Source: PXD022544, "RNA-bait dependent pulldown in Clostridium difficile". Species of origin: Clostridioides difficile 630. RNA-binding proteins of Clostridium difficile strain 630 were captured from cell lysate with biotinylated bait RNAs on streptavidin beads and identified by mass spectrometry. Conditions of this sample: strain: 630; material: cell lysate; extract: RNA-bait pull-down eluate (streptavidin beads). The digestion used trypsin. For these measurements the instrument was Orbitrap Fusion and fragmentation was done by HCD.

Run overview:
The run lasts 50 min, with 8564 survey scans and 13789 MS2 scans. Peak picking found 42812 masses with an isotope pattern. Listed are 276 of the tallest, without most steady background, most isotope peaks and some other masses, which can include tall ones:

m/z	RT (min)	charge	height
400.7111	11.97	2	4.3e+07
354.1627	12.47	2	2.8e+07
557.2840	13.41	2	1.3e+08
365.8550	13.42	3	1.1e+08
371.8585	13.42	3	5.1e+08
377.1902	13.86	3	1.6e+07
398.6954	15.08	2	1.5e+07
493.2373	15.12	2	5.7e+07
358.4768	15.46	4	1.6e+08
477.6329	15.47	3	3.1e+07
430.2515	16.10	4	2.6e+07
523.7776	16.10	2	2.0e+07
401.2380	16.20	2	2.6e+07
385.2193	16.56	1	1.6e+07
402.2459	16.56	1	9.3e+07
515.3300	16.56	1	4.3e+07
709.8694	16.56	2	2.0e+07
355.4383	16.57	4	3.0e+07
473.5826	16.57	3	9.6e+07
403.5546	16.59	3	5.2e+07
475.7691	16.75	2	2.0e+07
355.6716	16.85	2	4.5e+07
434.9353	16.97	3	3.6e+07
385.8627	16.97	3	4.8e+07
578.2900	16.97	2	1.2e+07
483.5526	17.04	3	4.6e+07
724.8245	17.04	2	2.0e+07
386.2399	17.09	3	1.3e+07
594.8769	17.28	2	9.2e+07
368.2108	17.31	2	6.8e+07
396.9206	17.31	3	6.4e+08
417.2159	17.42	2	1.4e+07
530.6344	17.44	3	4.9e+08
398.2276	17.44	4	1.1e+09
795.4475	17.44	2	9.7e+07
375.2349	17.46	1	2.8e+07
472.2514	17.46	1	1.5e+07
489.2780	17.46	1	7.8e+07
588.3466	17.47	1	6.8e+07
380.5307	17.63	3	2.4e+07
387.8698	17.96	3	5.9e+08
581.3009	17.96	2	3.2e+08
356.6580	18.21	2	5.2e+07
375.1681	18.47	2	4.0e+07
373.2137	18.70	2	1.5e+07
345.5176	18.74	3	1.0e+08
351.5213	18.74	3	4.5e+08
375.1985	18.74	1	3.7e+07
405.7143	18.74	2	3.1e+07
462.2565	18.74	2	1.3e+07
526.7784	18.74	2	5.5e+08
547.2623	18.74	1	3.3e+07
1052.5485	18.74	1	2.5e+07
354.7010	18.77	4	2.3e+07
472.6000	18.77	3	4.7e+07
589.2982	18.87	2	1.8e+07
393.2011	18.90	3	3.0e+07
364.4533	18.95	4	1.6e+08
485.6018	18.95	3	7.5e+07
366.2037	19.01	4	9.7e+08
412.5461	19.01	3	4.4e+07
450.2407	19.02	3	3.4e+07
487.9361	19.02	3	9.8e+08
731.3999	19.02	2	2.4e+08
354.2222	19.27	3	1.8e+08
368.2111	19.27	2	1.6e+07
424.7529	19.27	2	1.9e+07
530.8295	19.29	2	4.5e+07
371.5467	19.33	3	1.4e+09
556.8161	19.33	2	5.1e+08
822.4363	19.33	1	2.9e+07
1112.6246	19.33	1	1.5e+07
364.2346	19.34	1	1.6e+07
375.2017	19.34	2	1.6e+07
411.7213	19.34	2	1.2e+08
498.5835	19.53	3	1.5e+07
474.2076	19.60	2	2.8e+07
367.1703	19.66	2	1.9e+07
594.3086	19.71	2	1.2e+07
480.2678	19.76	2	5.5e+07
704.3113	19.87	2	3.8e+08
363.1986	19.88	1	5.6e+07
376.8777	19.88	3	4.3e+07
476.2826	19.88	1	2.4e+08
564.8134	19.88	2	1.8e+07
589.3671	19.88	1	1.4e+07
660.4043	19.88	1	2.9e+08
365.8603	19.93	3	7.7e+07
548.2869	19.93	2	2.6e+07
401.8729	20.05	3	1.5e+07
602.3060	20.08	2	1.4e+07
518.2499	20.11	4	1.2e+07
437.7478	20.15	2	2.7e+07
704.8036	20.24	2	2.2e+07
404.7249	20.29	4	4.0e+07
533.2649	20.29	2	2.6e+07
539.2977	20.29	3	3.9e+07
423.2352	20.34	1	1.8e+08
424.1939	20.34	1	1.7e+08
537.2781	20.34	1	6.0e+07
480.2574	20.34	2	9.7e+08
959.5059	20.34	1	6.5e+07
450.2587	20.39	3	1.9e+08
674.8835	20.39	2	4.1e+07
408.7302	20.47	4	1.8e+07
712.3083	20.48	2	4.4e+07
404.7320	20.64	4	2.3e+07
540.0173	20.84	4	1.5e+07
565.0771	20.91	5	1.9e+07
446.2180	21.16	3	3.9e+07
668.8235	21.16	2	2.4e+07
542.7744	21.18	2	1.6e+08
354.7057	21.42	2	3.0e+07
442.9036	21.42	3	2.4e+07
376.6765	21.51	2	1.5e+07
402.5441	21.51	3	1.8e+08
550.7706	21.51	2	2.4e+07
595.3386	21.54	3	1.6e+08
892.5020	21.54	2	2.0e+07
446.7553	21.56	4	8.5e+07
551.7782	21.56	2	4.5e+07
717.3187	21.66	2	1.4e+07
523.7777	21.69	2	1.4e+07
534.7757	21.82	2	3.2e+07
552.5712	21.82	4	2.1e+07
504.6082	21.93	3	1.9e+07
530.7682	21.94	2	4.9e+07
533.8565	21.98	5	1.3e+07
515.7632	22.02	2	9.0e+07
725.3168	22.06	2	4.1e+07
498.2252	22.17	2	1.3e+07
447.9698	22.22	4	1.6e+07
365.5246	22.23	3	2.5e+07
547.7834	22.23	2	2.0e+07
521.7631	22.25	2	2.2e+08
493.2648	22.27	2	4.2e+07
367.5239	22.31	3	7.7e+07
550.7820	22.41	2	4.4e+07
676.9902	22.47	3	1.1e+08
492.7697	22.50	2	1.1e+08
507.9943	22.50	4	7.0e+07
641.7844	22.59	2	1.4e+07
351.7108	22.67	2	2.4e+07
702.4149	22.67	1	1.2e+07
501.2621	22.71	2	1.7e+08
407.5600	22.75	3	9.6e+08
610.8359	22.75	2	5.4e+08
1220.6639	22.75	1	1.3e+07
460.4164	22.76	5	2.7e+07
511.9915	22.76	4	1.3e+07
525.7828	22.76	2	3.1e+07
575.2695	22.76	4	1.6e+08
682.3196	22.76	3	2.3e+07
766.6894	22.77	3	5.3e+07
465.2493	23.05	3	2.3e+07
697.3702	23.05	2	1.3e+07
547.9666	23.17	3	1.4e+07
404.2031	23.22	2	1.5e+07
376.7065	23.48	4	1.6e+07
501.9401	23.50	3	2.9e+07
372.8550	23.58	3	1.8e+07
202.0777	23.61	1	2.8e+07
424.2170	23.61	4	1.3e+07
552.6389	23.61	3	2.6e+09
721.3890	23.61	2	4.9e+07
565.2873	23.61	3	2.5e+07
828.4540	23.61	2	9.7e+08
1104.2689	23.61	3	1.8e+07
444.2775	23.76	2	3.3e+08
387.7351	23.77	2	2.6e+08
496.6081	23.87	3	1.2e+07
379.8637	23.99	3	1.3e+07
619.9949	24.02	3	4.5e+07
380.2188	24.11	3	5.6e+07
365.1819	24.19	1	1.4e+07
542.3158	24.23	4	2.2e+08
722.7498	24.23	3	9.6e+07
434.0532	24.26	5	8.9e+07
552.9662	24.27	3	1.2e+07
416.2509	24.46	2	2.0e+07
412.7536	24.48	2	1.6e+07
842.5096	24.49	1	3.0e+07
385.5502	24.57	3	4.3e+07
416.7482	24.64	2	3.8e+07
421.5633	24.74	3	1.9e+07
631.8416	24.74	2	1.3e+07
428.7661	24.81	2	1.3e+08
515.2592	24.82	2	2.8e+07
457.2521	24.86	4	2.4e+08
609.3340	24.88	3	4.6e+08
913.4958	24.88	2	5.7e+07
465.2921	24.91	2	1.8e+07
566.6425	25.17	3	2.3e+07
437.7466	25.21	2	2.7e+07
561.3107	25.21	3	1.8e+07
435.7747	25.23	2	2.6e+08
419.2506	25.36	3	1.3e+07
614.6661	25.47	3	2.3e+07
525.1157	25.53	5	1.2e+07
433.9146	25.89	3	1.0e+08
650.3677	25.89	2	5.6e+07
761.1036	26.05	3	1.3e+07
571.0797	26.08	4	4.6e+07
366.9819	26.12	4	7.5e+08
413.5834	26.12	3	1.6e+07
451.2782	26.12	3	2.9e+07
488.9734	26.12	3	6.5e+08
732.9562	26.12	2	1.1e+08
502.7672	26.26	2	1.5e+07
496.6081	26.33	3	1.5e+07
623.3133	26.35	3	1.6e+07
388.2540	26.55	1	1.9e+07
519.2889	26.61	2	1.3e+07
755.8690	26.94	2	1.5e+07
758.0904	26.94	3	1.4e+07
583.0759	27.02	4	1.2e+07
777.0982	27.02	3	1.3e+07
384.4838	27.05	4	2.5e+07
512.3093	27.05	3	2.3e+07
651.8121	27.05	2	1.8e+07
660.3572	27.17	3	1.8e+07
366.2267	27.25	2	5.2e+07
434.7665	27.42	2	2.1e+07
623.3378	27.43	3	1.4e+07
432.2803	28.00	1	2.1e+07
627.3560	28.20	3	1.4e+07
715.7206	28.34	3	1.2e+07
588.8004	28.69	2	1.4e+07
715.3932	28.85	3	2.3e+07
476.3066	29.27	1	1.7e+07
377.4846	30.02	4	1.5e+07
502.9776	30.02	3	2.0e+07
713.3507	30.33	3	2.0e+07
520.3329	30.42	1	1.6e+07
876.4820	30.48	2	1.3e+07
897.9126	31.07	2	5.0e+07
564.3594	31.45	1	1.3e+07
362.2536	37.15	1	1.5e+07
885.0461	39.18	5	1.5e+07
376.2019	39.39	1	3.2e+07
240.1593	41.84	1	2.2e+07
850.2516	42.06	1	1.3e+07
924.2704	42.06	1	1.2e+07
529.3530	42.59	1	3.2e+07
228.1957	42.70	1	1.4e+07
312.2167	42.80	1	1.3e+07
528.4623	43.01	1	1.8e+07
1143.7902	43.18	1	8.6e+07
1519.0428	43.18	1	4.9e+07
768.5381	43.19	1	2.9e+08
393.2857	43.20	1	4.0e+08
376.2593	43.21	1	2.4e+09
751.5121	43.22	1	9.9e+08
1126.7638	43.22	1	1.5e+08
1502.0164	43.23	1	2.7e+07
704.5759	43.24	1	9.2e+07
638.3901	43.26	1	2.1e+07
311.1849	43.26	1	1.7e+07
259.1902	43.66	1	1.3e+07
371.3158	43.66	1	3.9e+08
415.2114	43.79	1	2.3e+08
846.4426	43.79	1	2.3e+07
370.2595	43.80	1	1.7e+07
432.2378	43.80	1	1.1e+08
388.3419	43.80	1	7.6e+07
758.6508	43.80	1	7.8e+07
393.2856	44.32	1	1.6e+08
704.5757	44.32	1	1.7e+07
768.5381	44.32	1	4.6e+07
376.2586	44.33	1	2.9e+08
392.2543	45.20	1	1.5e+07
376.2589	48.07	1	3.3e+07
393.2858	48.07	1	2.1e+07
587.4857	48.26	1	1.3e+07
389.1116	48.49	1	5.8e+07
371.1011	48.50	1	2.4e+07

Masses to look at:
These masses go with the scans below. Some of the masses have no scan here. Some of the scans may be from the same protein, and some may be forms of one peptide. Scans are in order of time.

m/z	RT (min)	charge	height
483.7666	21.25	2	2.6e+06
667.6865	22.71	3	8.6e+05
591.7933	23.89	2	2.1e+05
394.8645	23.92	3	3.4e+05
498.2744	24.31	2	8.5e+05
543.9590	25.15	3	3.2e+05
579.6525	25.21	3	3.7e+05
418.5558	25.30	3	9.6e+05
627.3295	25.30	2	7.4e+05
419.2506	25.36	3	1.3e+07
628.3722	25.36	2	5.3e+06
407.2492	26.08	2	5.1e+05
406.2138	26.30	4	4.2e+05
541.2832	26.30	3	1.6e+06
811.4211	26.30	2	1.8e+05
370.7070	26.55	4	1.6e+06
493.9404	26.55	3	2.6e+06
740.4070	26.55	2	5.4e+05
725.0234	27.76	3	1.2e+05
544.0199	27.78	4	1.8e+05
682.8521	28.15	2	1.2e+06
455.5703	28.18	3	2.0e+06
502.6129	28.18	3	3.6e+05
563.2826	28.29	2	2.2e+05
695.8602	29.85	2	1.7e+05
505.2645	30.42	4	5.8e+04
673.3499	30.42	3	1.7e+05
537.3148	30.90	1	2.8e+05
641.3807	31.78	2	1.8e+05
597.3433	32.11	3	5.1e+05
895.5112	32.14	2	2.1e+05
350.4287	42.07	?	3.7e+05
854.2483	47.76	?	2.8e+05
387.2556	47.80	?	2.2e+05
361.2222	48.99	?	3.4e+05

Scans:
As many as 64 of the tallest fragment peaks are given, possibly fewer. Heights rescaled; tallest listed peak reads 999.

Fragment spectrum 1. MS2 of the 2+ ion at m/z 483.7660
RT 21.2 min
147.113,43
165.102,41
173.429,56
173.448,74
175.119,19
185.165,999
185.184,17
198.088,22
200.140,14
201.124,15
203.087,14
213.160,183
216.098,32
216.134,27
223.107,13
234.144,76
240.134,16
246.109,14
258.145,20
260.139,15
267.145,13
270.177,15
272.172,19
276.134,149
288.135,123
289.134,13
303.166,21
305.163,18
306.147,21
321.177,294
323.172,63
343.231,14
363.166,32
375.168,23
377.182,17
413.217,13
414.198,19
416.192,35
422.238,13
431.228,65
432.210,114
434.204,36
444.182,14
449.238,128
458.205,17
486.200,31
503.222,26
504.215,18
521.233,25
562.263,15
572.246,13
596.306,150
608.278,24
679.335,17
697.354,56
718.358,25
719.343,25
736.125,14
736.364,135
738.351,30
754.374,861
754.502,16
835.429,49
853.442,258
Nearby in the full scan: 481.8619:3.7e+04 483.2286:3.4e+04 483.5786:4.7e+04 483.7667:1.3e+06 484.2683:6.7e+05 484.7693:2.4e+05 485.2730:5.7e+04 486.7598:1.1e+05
Proposed peptide: IVGTFQSSK, high, 99%
Source protein: Ribonuclease R (rnr, Q185A2)
Fragment annotation: {"y1": 147.113, "y2": 234.144, "y3": 321.177, "y4": 449.238, "y5": 596.306, "y6": 697.354, "y7": 754.374, "y8": 853.442, "b2": 213.160, "y2-H2O": 216.134, "y3-H2O": 303.166, "y4-H2O": 431.228, "y4-NH3": 432.210, "y6-H2O": 679.335, "y7-H2O": 736.364, "y8-H2O": 835.429, "a2": 185.165, "QS-H2O internal": 198.088, "QS internal": 216.098, "VGT-H2O internal": 240.134, "VGT internal": 258.145, "FQ internal": 276.134, "GTF-H2O internal": 288.135, "GTF internal": 306.147, "FQS internal": 363.166, "TFQ internal": 377.182, "GTFQ internal": 434.204}

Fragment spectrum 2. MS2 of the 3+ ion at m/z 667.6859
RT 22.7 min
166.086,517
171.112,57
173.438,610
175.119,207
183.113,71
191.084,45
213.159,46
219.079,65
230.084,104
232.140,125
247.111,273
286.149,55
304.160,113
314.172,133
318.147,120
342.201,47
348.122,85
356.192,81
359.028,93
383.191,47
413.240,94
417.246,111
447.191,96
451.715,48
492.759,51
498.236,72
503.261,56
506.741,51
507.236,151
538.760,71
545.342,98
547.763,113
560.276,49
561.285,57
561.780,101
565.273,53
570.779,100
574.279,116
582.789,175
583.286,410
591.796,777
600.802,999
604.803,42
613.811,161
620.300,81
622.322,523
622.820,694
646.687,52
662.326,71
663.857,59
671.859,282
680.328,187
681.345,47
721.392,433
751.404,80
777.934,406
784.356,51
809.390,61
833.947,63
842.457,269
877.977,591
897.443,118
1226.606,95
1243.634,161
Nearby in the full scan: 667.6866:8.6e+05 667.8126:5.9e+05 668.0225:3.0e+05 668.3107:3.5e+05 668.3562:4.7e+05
Proposed peptide: VM(ox)AEIVVPATEEKRAEGR, fairly high, 90%
Source protein: Ribonuclease R (rnr, Q185A2)
Fragment annotation: {"y1": 175.119, "y2": 232.140, "y11": 1243.634, "y11++": 622.322, "y12++": 671.859, "y13++": 721.392, "y14++": 777.934, "y15++": 842.457, "y16++": 877.977, "b2": 247.111, "b3": 318.147, "b4": 447.191, "b5": 560.276, "y5-NH3++": 286.149, "y11-NH3": 1226.606, "y11-NH3++": 613.811, "y15-NH3++": 833.947, "b2-CH4SO": 183.113, "b4-CH4SO": 383.191, "AEI internal": 314.172, "EIV internal": 342.201, "M(ox)AE internal": 348.122, "AEIV internal": 413.240, "y11++ isotope": 622.820}

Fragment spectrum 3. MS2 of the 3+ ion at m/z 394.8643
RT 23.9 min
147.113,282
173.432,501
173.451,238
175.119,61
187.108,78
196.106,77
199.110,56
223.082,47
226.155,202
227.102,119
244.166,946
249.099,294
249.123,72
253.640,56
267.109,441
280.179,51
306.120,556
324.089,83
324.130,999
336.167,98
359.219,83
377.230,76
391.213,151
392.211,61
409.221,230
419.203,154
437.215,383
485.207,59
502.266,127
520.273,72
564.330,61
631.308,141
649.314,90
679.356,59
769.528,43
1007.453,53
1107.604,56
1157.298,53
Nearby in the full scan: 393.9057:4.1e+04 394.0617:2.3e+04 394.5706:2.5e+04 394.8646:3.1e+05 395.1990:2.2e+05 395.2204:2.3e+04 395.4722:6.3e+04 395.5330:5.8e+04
Proposed peptide: EHGLPEEFPK, high, 99%
Source protein: Ribonuclease R (rnr, Q185A2)
Fragment annotation: {"y1": 147.113, "y2": 244.166, "y4": 520.273, "y5": 649.314, "b2": 267.109, "b3": 324.130, "b4": 437.215, "y2-H2O": 226.155, "y4-H2O": 502.266, "y5-H2O": 631.308, "b2-H2O": 249.099, "b3-H2O": 306.120, "b4-H2O": 419.203, "a4": 409.221, "PE internal": 227.102}

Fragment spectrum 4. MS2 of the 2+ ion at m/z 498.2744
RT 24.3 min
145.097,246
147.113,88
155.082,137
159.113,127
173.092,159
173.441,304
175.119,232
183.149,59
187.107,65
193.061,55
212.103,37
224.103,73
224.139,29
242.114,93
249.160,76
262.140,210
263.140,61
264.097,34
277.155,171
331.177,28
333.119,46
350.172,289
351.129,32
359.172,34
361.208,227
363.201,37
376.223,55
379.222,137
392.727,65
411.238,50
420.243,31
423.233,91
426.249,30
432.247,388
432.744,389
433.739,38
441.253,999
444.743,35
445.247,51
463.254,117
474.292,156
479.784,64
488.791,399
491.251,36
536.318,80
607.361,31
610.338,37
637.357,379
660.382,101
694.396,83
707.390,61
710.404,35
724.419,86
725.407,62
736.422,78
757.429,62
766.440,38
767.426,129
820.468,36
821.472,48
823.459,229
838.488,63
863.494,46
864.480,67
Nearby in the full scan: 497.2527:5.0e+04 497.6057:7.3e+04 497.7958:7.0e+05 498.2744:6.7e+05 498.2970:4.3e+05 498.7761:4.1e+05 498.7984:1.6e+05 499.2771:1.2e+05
Proposed peptide: ATSVYLVDK, high, 99%
Source protein: Ribonuclease R (rnr, Q185A2)
Fragment annotation: {"y1": 147.113, "y2": 262.140, "y3": 361.208, "y4": 474.292, "y5": 637.357, "y6": 736.422, "y7": 823.459, "b2": 173.092, "b2-H2O": 155.082, "b3-H2O": 242.114, "a2": 145.097, "SVY internal": 350.172, "VYL internal": 376.223, "SVYL internal": 463.254, "YLVD internal": 491.251}

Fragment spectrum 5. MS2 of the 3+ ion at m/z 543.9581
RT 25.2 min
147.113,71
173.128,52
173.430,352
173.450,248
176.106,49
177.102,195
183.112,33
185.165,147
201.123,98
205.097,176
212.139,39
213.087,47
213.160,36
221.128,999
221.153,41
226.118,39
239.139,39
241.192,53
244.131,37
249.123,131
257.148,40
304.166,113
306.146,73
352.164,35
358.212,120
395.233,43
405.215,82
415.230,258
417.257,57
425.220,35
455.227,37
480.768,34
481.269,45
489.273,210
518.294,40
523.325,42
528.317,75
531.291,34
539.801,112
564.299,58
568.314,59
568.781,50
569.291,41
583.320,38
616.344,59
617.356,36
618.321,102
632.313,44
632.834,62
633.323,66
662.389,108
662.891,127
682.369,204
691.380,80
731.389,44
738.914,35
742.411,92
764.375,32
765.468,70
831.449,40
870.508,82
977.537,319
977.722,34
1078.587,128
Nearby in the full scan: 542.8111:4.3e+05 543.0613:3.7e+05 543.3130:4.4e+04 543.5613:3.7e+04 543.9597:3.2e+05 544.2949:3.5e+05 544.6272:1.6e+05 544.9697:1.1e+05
Proposed peptide: TFGFVTPDNKKFTK, high, 99%
Source protein: Ribonuclease R (rnr, Q185A2)
Fragment annotation: {"y1": 147.113, "y3": 395.233, "y4": 523.325, "y6": 765.468, "y8": 977.537, "y8++": 489.273, "y9": 1078.587, "y9++": 539.801, "y12++": 691.380, "b2": 249.123, "b3": 306.146, "b11++": 618.321, "y8-NH3++": 480.768, "y9-NH3++": 531.291, "y12-H2O++": 682.369, "a2": 221.128, "VT-CO internal": 173.128, "FG-CO internal": 177.102, "VT-H2O internal": 183.112, "VT internal": 201.123, "FG internal": 205.097, "PD internal": 213.087, "GFV internal": 304.166, "FGF internal": 352.164, "GFVT internal": 405.215, "PDNK internal": 455.227, "PDNKK internal": 583.320}

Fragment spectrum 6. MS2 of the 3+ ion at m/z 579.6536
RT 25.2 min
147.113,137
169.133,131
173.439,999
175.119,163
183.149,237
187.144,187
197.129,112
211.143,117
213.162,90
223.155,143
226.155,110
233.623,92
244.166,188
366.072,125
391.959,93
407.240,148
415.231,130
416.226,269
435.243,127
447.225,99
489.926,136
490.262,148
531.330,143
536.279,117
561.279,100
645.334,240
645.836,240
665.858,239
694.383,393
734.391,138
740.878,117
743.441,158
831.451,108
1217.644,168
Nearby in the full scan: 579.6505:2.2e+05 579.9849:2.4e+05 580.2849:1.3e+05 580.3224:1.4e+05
Proposed peptide: LGVHIADVTHYVREK, high, 99%
Source protein: Ribonuclease R (rnr, Q185A2)
Fragment annotation: {"y1": 147.113, "y4": 531.330, "y5": 694.383, "y6": 831.451, "y6++": 416.226, "y10": 1217.644, "y11++": 665.858, "y12++": 734.391, "y12+++": 489.926, "b4": 407.240, "y3-NH3": 415.231, "y12+++ isotope": 490.262}

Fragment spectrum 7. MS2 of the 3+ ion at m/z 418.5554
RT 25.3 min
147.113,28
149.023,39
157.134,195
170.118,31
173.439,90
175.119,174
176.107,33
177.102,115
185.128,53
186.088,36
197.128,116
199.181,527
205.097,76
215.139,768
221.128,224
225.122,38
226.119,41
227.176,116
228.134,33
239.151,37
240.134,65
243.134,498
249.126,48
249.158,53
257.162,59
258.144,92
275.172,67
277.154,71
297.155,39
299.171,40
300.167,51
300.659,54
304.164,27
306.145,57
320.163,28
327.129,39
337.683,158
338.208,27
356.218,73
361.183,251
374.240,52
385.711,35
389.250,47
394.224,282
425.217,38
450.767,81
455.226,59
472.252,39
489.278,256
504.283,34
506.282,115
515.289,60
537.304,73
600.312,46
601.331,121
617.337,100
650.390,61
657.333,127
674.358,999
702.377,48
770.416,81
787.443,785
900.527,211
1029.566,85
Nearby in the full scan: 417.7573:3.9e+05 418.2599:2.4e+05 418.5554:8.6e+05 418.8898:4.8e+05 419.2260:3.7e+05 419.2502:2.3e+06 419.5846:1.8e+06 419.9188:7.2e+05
Against scan 5, this peptide measures about 376.21 Da lighter. The peaks in common include scan 5's b2, b3 and y1. Moved by the same mass: that scan's y6 to 389.250 (y3 here), y8 to 601.331 (y5 here), y9 to 702.377 (y6 here).
Proposed peptide: TFGFVTPDNKK, fairly high, 90%
Source protein: Ribonuclease R (rnr, Q185A2)
Fragment annotation: {"y1": 147.113, "y3": 389.250, "y4": 504.283, "y5": 601.331, "y6": 702.377, "b2": 249.126, "b3": 306.145, "a2": 221.128}
Apparently also in the isolation window: IIEILGQKGER (3+), giving y1 175.119, b2 227.176, y2 304.164, b3 356.218, y3 361.183, y4 489.278, y5 617.337, y6 674.358, y7 787.443, y8 900.527, y9 1029.566

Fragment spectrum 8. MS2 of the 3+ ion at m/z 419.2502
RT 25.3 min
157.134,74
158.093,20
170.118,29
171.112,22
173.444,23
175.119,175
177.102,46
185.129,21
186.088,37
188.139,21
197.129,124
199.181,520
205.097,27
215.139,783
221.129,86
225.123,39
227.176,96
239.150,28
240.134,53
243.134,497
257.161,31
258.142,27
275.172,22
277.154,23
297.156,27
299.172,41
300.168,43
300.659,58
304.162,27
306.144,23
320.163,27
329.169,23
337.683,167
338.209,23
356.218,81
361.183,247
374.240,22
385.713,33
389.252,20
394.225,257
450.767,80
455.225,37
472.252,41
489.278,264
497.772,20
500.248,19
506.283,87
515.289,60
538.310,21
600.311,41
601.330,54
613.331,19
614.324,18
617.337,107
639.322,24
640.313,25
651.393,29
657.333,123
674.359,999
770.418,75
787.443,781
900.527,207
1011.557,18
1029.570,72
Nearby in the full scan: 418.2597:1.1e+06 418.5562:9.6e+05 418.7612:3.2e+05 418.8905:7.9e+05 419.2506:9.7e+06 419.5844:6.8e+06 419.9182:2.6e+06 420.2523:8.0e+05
Proposed peptide: IIEILGQKGER, high, 99%
Source protein: Ribonuclease R (rnr, Q185A2)
Fragment annotation: {"y1": 175.119, "y2": 304.162, "y3": 361.183, "y4": 489.278, "y5": 617.337, "y6": 674.359, "y6++": 337.683, "y7": 787.443, "y7++": 394.225, "y8": 900.527, "y8++": 450.767, "y9": 1029.570, "y9++": 515.289, "b2": 227.176, "b3": 356.218, "y1-NH3": 158.093, "y4-NH3": 472.252, "y5-NH3": 600.311, "y5-H2O++": 300.168, "y5-NH3++": 300.659, "y6-NH3": 657.333, "y6-NH3++": 329.169, "y7-NH3": 770.418, "y7-NH3++": 385.713, "y9-H2O": 1011.557, "y9-H2O++": 506.283, "b3-H2O": 338.209, "a2": 199.181, "LG internal": 171.112, "GQ internal": 186.088, "IE-CO internal": 215.139, "IE-H2O internal": 225.123, "IE internal": 243.134, "QK internal": 257.161, "LGQ internal": 299.172}

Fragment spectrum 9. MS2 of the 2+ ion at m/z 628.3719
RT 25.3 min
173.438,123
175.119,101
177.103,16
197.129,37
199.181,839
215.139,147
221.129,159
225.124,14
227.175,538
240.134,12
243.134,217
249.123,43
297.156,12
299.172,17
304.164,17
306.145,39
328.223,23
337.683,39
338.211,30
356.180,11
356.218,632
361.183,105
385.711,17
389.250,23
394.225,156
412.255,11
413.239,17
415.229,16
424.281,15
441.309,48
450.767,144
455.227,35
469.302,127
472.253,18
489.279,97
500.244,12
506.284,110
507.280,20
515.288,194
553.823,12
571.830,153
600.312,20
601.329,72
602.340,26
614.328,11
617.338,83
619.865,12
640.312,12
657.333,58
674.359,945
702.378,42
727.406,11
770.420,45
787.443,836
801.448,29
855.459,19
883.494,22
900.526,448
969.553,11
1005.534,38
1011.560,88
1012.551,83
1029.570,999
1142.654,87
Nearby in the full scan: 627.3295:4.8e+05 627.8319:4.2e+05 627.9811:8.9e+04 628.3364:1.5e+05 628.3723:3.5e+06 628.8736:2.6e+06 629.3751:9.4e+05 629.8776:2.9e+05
Same neutral mass as scan 8, in a different charge state and at about the same time. Recurring here: that scan's y6, y6++, y7, y7++, y8, y8++, y9 and y9++.
Proposed peptide: IIEILGQKGER, high, 99%
Source protein: Ribonuclease R (rnr, Q185A2)
Fragment annotation: {"y1": 175.119, "y2": 304.164, "y3": 361.183, "y4": 489.279, "y5": 617.338, "y6": 674.359, "y6++": 337.683, "y7": 787.443, "y7++": 394.225, "y8": 900.526, "y8++": 450.767, "y9": 1029.570, "y9++": 515.288, "y10": 1142.654, "y10++": 571.830, "b2": 227.175, "b3": 356.218, "b4": 469.302, "y4-NH3": 472.253, "y5-NH3": 600.312, "y6-NH3": 657.333, "y7-NH3": 770.420, "y7-NH3++": 385.711, "y8-NH3": 883.494, "y9-H2O": 1011.560, "y9-NH3": 1012.551, "y9-H2O++": 506.284, "b3-H2O": 338.211, "a2": 199.181, "a3": 328.223, "a4": 441.309, "prec-NH3++": 619.865, "IE-CO internal": 215.139, "IE-H2O internal": 225.124, "IE internal": 243.134, "LGQ internal": 299.172, "ILGQ internal": 412.255, "EILG internal": 413.239}

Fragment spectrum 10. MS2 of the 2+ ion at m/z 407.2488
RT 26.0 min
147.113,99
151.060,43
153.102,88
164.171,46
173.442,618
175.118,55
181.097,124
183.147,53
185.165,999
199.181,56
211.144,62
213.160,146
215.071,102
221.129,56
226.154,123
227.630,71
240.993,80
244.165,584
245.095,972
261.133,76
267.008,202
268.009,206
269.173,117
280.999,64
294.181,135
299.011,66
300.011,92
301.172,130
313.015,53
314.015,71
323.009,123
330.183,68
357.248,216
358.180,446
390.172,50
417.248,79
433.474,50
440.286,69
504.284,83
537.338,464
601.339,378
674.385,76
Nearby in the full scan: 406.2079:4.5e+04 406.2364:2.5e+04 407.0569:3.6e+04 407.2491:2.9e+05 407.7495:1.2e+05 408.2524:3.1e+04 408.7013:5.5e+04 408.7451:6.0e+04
Proposed peptide: VIPM(ox)LPK, fairly high, 90%
Source protein: Ribonuclease R (rnr, Q185A2)
Fragment annotation: {"y1": 147.113, "y2": 244.165, "y3": 357.248, "y4": 504.284, "y5": 601.339, "y5++": 301.172, "b2": 213.160, "y2-H2O": 226.154, "y4-CH4SO": 440.286, "y5-CH4SO": 537.338, "y5-CH4SO++": 269.173, "a2": 185.165, "IPM(ox) internal": 358.180}

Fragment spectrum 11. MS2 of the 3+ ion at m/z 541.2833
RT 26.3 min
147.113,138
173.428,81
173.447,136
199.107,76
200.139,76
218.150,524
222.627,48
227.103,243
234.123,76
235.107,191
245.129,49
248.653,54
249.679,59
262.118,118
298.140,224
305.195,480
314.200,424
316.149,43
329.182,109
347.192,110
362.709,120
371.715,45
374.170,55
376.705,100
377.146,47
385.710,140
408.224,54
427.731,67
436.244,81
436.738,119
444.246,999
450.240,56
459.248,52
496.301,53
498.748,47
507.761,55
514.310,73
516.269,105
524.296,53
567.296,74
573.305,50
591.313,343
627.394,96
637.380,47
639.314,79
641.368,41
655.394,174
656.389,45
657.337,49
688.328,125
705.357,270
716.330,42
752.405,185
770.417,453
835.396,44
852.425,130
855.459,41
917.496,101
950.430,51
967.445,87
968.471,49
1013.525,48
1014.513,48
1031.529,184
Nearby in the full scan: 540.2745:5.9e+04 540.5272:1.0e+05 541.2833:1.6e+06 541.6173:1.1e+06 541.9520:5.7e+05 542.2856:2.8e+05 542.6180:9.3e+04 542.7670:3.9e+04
Proposed peptide: EKRGAIDFNFPEAK, high, 99%
Source protein: Ribonuclease R (rnr, Q185A2)
Fragment annotation: {"y1": 147.113, "y2": 218.150, "y3": 347.192, "y4": 444.246, "y4++": 222.627, "y5": 591.313, "y6": 705.357, "y7": 852.425, "y8": 967.445, "b6": 655.394, "b7": 770.417, "b7++": 385.710, "b8++": 459.248, "b9": 1031.529, "b9++": 516.269, "y2-H2O": 200.139, "y3-H2O": 329.182, "y5-H2O": 573.305, "y6-NH3": 688.328, "y7-NH3": 835.396, "y8-NH3": 950.430, "b5-H2O": 524.296, "b6-H2O": 637.380, "b7-H2O": 752.405, "b7-H2O++": 376.705, "b8-H2O++": 450.240, "b9-H2O": 1013.525, "b9-NH3": 1014.513, "a6": 627.394, "PE-CO internal": 199.107, "PE internal": 227.103, "FN-CO internal": 234.123, "FP internal": 245.129, "FN internal": 262.118, "PEA internal": 298.140, "FPE internal": 374.170, "DFN internal": 377.146}

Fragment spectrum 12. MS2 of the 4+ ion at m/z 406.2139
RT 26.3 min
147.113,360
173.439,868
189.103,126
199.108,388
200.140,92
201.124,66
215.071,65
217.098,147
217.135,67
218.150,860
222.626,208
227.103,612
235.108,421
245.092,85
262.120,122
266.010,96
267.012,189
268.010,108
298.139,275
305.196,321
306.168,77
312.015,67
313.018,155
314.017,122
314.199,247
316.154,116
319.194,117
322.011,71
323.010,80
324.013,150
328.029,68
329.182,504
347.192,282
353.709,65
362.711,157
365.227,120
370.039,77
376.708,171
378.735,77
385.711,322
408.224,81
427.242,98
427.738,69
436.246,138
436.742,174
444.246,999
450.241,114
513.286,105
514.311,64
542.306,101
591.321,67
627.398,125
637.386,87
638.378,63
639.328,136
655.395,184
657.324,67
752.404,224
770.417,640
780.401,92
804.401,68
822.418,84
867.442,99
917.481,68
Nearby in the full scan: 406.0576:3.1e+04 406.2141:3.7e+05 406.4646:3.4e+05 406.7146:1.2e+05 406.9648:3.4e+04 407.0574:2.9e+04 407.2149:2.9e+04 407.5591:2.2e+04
The same neutral mass as scan 11, at another charge and at about the same time. Recurring here: that scan's b7, b7++, y1, y2, y3, y4, y4++ and y5.
Proposed peptide: EKRGAIDFNFPEAK, high, 99%
Source protein: Ribonuclease R (rnr, Q185A2)
Fragment annotation: {"y1": 147.113, "y2": 218.150, "y3": 347.192, "y4": 444.246, "y4++": 222.626, "y5": 591.321, "b5": 542.306, "b6": 655.395, "b7": 770.417, "b7++": 385.711, "b8": 917.481, "y2-H2O": 200.140, "y2-NH3": 201.124, "y3-H2O": 329.182, "b6-H2O++": 319.194, "b7-H2O": 752.404, "b7-H2O++": 376.708, "b8-H2O++": 450.241, "a5": 514.311, "a6": 627.398, "PE-CO internal": 199.108, "PE internal": 227.103, "FN internal": 262.120, "PEA internal": 298.139}

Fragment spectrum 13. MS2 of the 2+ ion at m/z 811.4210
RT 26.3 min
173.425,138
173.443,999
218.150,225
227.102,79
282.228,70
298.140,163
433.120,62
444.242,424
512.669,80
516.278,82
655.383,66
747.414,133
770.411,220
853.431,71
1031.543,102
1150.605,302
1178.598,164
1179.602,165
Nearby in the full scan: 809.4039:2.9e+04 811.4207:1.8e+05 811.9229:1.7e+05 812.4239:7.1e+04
The same neutral mass as scan 11, at another charge and at about the same time. The peaks in common include that scan's b6, b7, b9, y2 and y4.
Proposed peptide: EKRGAIDFNFPEAK, fairly high, 90%
Source protein: Ribonuclease R (rnr, Q185A2)
Fragment annotation: {"y2": 218.150, "y4": 444.242, "b6": 655.383, "b7": 770.411, "b9": 1031.543, "b10": 1178.598, "PEA internal": 298.140, "b10 isotope": 1179.602}

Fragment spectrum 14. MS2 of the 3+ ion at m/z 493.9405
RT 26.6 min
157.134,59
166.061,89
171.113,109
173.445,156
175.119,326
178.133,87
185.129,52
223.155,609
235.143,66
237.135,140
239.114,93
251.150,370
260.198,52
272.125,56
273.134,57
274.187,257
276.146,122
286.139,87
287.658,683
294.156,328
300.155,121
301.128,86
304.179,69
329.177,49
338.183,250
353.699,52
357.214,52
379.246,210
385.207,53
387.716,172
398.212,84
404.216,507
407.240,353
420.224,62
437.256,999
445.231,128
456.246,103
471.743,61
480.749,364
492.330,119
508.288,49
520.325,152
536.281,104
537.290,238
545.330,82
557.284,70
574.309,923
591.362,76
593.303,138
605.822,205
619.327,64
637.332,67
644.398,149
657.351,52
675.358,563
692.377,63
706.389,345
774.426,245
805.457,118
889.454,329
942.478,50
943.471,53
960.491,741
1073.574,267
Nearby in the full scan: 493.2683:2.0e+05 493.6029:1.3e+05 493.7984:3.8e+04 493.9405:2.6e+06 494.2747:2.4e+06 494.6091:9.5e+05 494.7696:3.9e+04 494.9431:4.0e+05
Relative to scan 6, the neutral mass is about 257.14 Da lighter. Shared peaks include that scan's b4. Shifted by that mass, divided by the ion's charge: scan 6's y4 to 274.187 (y2 here), y6 to 574.309 (y4 here), y6++ to 287.658 (y4++ here), y10 to 960.491 (y8 here), y11++ to 537.290 (y9++ here).
Proposed peptide: LGVHIADVTHYVR, high, 99%
Source protein: Ribonuclease R (rnr, Q185A2)
Fragment annotation: {"y1": 175.119, "y2": 274.187, "y4": 574.309, "y4++": 287.658, "y5": 675.358, "y5++": 338.183, "y6": 774.426, "y6++": 387.716, "y7": 889.454, "y7++": 445.231, "y8": 960.491, "y8++": 480.749, "y9": 1073.574, "y9++": 537.290, "y10++": 605.822, "y10+++": 404.216, "y12+++": 456.246, "b2": 171.113, "b4": 407.240, "b5": 520.325, "b6": 591.362, "b7": 706.389, "b7++": 353.699, "b8": 805.457, "y3-NH3": 420.224, "y4-NH3": 557.284, "y5-H2O": 657.351, "y5-H2O++": 329.177, "y8-H2O": 942.478, "y8-NH3": 943.471, "y8-H2O++": 471.743, "a4": 379.246, "a5": 492.330, "IA-CO internal": 157.134, "IA internal": 185.129, "HI-CO internal": 223.155, "VH internal": 237.135, "TH internal": 239.114, "HI internal": 251.150, "HY-CO internal": 273.134, "ADV internal": 286.139, "GVH internal": 294.156, "IAD internal": 300.155, "HY internal": 301.128}

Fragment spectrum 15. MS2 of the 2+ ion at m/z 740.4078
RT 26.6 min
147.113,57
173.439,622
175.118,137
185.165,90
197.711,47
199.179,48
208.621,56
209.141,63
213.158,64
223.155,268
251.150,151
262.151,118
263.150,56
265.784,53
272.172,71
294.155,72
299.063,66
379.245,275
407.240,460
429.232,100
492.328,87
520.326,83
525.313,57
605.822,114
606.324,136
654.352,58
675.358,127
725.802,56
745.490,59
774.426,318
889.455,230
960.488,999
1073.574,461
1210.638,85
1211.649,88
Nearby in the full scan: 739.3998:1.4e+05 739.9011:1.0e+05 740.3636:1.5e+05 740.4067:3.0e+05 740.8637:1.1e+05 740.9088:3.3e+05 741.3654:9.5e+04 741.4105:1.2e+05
The same neutral mass as scan 14, at another charge and at about the same time. The peaks in common include scan 14's b5, y1, y5, y6, y7, y8, y9 and y10++.
Proposed peptide: LGVHIADVTHYVR, high, 99%
Source protein: Ribonuclease R (rnr, Q185A2)
Fragment annotation: {"y1": 175.118, "y5": 675.358, "y6": 774.426, "y7": 889.455, "y8": 960.488, "y9": 1073.574, "y10": 1210.638, "y10++": 605.822, "b4": 407.240, "b5": 520.326, "a4": 379.245, "a5": 492.328, "HI-CO internal": 223.155, "HI internal": 251.150, "GVH internal": 294.155, "y10++ isotope": 606.324, "y10 isotope": 1211.649}

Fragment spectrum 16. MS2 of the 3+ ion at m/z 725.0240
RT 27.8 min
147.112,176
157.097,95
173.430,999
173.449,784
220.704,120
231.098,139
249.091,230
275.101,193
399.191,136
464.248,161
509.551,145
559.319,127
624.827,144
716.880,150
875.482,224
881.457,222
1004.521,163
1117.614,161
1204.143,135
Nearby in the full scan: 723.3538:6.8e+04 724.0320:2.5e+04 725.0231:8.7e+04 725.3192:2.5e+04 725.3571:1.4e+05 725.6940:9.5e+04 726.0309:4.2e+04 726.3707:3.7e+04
Proposed peptide: M(ox)TYTEVSDILEKDDEKLK, fairly high, 90%
Source protein: Ribonuclease R (rnr, Q185A2)
Fragment annotation: {"y1": 147.112, "y7": 875.482, "y8": 1004.521, "y9": 1117.614, "y9++": 559.319, "y12++": 716.880, "y15++": 881.457, "b2": 249.091}

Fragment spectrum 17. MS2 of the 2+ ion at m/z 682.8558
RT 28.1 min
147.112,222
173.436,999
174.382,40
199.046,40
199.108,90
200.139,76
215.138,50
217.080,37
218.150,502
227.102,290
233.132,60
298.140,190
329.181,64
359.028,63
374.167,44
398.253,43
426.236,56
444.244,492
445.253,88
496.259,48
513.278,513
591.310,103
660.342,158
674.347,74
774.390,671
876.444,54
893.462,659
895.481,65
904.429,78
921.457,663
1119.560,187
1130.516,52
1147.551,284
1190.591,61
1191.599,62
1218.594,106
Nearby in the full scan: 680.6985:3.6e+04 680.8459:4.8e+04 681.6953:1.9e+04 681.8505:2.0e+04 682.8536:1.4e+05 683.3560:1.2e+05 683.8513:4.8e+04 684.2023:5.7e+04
Relative to scan 12, the neutral mass is about 257.13 Da lighter. Recurring here: scan 12's y1, y2, y4 and y5. Shifted by that mass: scan 12's b7 to 513.278 (b5 here), b8 to 660.342 (b6 here).
Proposed peptide: RGAIDFNFPEAK, fairly high, 90%
Source protein: Ribonuclease R (rnr, Q185A2)
Fragment annotation: {"y1": 147.112, "y2": 218.150, "y4": 444.244, "y5": 591.310, "b4": 398.253, "b5": 513.278, "b6": 660.342, "b7": 774.390, "b8": 921.457, "b10": 1147.551, "b11": 1218.594, "y2-H2O": 200.139, "y3-H2O": 329.181, "y4-H2O": 426.236, "y11-H2O": 1190.591, "b8-NH3": 904.429, "b10-NH3": 1130.516, "a8": 893.462, "a10": 1119.560, "PE-CO internal": 199.108, "PE internal": 227.102, "PEA internal": 298.140, "y11-H2O isotope": 1191.599}

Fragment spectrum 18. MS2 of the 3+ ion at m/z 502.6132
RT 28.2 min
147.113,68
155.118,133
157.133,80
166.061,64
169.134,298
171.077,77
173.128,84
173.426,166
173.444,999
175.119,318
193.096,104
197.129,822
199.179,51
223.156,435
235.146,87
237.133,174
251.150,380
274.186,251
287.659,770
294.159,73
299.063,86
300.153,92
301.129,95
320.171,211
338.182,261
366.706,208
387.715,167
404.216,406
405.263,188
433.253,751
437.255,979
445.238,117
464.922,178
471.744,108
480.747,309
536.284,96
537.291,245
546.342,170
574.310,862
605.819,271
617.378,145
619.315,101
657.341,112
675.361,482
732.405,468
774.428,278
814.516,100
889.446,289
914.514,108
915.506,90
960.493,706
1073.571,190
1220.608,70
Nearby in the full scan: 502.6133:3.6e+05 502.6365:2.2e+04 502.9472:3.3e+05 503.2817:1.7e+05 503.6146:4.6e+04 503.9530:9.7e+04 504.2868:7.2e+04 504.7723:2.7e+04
Relative to scan 15, this peptide measures about 26.02 Da heavier. The peaks in common include that scan's y1, y5, y6, y7, y8, y9 and y10++. Moved by the same mass: that scan's b4 to 433.253, b5 to 546.342.
Proposed peptide: (+26)-LGVHIADVTHYVR, fairly high, 85%; none of these, very low, 15%
Source protein: Ribonuclease R (rnr, Q185A2)
Fragment annotation: {"y1": 175.119, "y2": 274.186, "y3": 437.255, "y4": 574.310, "y4++": 287.659, "y5": 675.361, "y5++": 338.182, "y6": 774.428, "y6++": 387.715, "y7": 889.446, "y7++": 445.238, "y8": 960.493, "y8++": 480.747, "y9": 1073.571, "y9++": 537.291, "y10++": 605.819, "y10+++": 404.216, "b2": 197.129, "b4": 433.253, "b5": 546.342, "b6": 617.378, "b7": 732.405, "b7++": 366.706, "y5-H2O": 657.341, "y8-H2O++": 471.744, "b9-H2O": 914.514, "a2": 169.134, "a4": 405.263, "HI-CO internal": 223.156, "VH internal": 237.133, "HI internal": 251.150, "GVH internal": 294.159, "HY internal": 301.129}

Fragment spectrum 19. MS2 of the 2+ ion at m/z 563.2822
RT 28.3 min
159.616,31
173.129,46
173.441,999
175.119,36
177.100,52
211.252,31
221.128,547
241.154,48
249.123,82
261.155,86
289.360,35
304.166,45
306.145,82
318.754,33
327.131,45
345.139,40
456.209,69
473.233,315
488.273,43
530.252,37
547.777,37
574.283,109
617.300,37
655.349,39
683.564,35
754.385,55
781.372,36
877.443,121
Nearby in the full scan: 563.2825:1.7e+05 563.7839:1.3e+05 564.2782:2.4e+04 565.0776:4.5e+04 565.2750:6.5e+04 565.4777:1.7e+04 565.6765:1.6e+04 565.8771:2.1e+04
Relative to scan 7, this peptide measures about 128.09 Da lighter. The peaks in common include that scan's b2 and b3. Shifted by that mass: that scan's y3 to 261.155 (y2 here), y5 to 473.233 (y4 here), y6 to 574.283 (y5 here).
Proposed peptide: TFGFVTPDNK, high, 99%
Source protein: Ribonuclease R (rnr, Q185A2)
Fragment annotation: {"y2": 261.155, "y4": 473.233, "y5": 574.283, "y8": 877.443, "b2": 249.123, "b3": 306.145, "y4-NH3": 456.209, "a2": 221.128, "GFV internal": 304.166, "PDN internal": 327.131}

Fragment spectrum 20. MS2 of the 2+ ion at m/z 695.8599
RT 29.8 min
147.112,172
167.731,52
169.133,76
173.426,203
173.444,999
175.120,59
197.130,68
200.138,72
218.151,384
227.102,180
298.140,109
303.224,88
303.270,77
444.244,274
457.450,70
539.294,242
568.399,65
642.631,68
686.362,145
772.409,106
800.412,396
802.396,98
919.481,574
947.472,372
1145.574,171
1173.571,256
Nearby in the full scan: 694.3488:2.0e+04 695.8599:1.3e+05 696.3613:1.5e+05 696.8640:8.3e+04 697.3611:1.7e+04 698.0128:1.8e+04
Compared with scan 17, this peptide measures about 26.01 Da heavier. Shared peaks include that scan's y1, y2 and y4. Moved by the same mass: that scan's b5 to 539.294, b6 to 686.362, b7 to 800.412, b8 to 947.472, b10 to 1173.571.
Proposed peptide: (+26)-RGAIDFNFPEAK, medium, 75%; none of these, very low, 25%
Source protein: Ribonuclease R (rnr, Q185A2), if the peptide is right
Fragment annotation: {"y1": 147.112, "y2": 218.151, "y4": 444.244, "b5": 539.294, "b6": 686.362, "b7": 800.412, "b8": 947.472, "b10": 1173.571, "y2-H2O": 200.138, "a7": 772.409, "a8": 919.481, "a10": 1145.574, "PE internal": 227.102, "PEA internal": 298.140}

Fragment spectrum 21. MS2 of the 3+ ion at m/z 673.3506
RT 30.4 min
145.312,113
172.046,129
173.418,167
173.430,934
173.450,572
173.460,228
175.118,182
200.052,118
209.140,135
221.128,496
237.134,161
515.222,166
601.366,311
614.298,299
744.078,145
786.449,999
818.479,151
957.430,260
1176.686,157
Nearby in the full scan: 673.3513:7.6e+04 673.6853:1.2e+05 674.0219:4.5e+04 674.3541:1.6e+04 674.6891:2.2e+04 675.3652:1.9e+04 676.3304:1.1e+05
Proposed peptide: TFEHVVEDFKNAEILAR, fairly high, 90%
Source protein: Ribonuclease R (rnr, Q185A2)
Fragment annotation: {"y1": 175.118, "y5": 601.366, "y7": 786.449, "b4": 515.222, "b5": 614.298, "b8": 957.430, "a2": 221.128, "HV-CO internal": 209.140, "HV internal": 237.134}

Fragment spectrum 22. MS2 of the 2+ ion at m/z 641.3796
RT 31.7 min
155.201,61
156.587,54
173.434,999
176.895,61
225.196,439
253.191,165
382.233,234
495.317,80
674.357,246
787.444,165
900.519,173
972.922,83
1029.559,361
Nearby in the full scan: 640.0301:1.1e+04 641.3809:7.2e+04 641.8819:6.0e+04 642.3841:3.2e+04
Proposed peptide: (+26)-IIEILGQKGER, very low, 30%; none of these, medium, 70%
Source protein: Ribonuclease R (rnr, Q185A2), if the peptide is right
Fragment annotation: {"y6": 674.357, "y7": 787.444, "y8": 900.519, "y9": 1029.559, "b2": 253.191, "b3": 382.233, "b4": 495.317, "a2": 225.196}

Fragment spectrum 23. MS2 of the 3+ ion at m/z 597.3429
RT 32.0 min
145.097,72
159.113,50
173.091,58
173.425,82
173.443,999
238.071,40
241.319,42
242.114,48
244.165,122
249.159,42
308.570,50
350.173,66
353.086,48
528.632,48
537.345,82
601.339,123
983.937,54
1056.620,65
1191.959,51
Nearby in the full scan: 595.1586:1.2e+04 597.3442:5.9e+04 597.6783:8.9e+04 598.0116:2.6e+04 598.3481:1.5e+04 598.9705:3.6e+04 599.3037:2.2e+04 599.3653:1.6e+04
Proposed peptide: ATSVYLVDKVIPM(ox)LPK, fairly high, 90%
Source protein: Ribonuclease R (rnr, Q185A2)
Fragment annotation: {"y2": 244.165, "y5": 601.339, "y9": 1056.620, "b2": 173.091, "b3-H2O": 242.114, "a2": 145.097, "SVY internal": 350.173}

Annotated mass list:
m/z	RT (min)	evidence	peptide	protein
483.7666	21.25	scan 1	IVGTFQSSK	rnr
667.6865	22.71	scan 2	VM(ox)AEIVVPATEEKRAEGR	rnr
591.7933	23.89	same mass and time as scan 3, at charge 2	EHGLPEEFPK	rnr
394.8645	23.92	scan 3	EHGLPEEFPK	rnr
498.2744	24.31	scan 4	ATSVYLVDK	rnr
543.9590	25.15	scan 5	TFGFVTPDNKKFTK	rnr
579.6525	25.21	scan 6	LGVHIADVTHYVREK	rnr
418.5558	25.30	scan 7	TFGFVTPDNKK	rnr
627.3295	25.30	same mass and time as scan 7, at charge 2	TFGFVTPDNKK	rnr
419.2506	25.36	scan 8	IIEILGQKGER	rnr
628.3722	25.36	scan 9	IIEILGQKGER	rnr
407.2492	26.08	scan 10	VIPM(ox)LPK	rnr
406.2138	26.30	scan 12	EKRGAIDFNFPEAK	rnr
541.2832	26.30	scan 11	EKRGAIDFNFPEAK	rnr
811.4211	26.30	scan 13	EKRGAIDFNFPEAK	rnr
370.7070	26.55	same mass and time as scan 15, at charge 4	LGVHIADVTHYVR	rnr
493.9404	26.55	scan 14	LGVHIADVTHYVR	rnr
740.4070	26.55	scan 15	LGVHIADVTHYVR	rnr
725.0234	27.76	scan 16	M(ox)TYTEVSDILEKDDEKLK	rnr
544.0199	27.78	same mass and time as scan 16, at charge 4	M(ox)TYTEVSDILEKDDEKLK	rnr
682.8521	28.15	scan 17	RGAIDFNFPEAK	rnr
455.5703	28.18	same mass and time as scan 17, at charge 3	RGAIDFNFPEAK	rnr
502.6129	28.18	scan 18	(+26)-LGVHIADVTHYVR	rnr
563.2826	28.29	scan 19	TFGFVTPDNK	rnr
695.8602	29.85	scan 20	(+26)-RGAIDFNFPEAK (uncertain)	rnr, if the peptide is right
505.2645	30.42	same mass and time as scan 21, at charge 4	TFEHVVEDFKNAEILAR	rnr
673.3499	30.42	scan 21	TFEHVVEDFKNAEILAR	rnr
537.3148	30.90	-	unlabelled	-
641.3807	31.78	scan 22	(+26)-IIEILGQKGER (only a guess)	rnr, if the peptide is right
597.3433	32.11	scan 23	ATSVYLVDKVIPM(ox)LPK	rnr
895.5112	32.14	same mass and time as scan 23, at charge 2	ATSVYLVDKVIPM(ox)LPK	rnr
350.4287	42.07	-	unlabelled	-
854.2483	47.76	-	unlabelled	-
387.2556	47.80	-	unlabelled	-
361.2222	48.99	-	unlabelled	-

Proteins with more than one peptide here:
- Scans 1, 2, 3, 4, 5, 6, 7, 8, 9, 10, 11, 12, 13, 14, 15, 16, 17, 18, 19, 21 and 23: 16 peptides of Ribonuclease R (rnr, Q185A2). These scans cover residues 110-127, 139-161, 197-207, 217-226, 282-296, 307-322, 368-385, 387-403 and 410-423 of its 711 residues. Scans 20 and 22 may belong here too.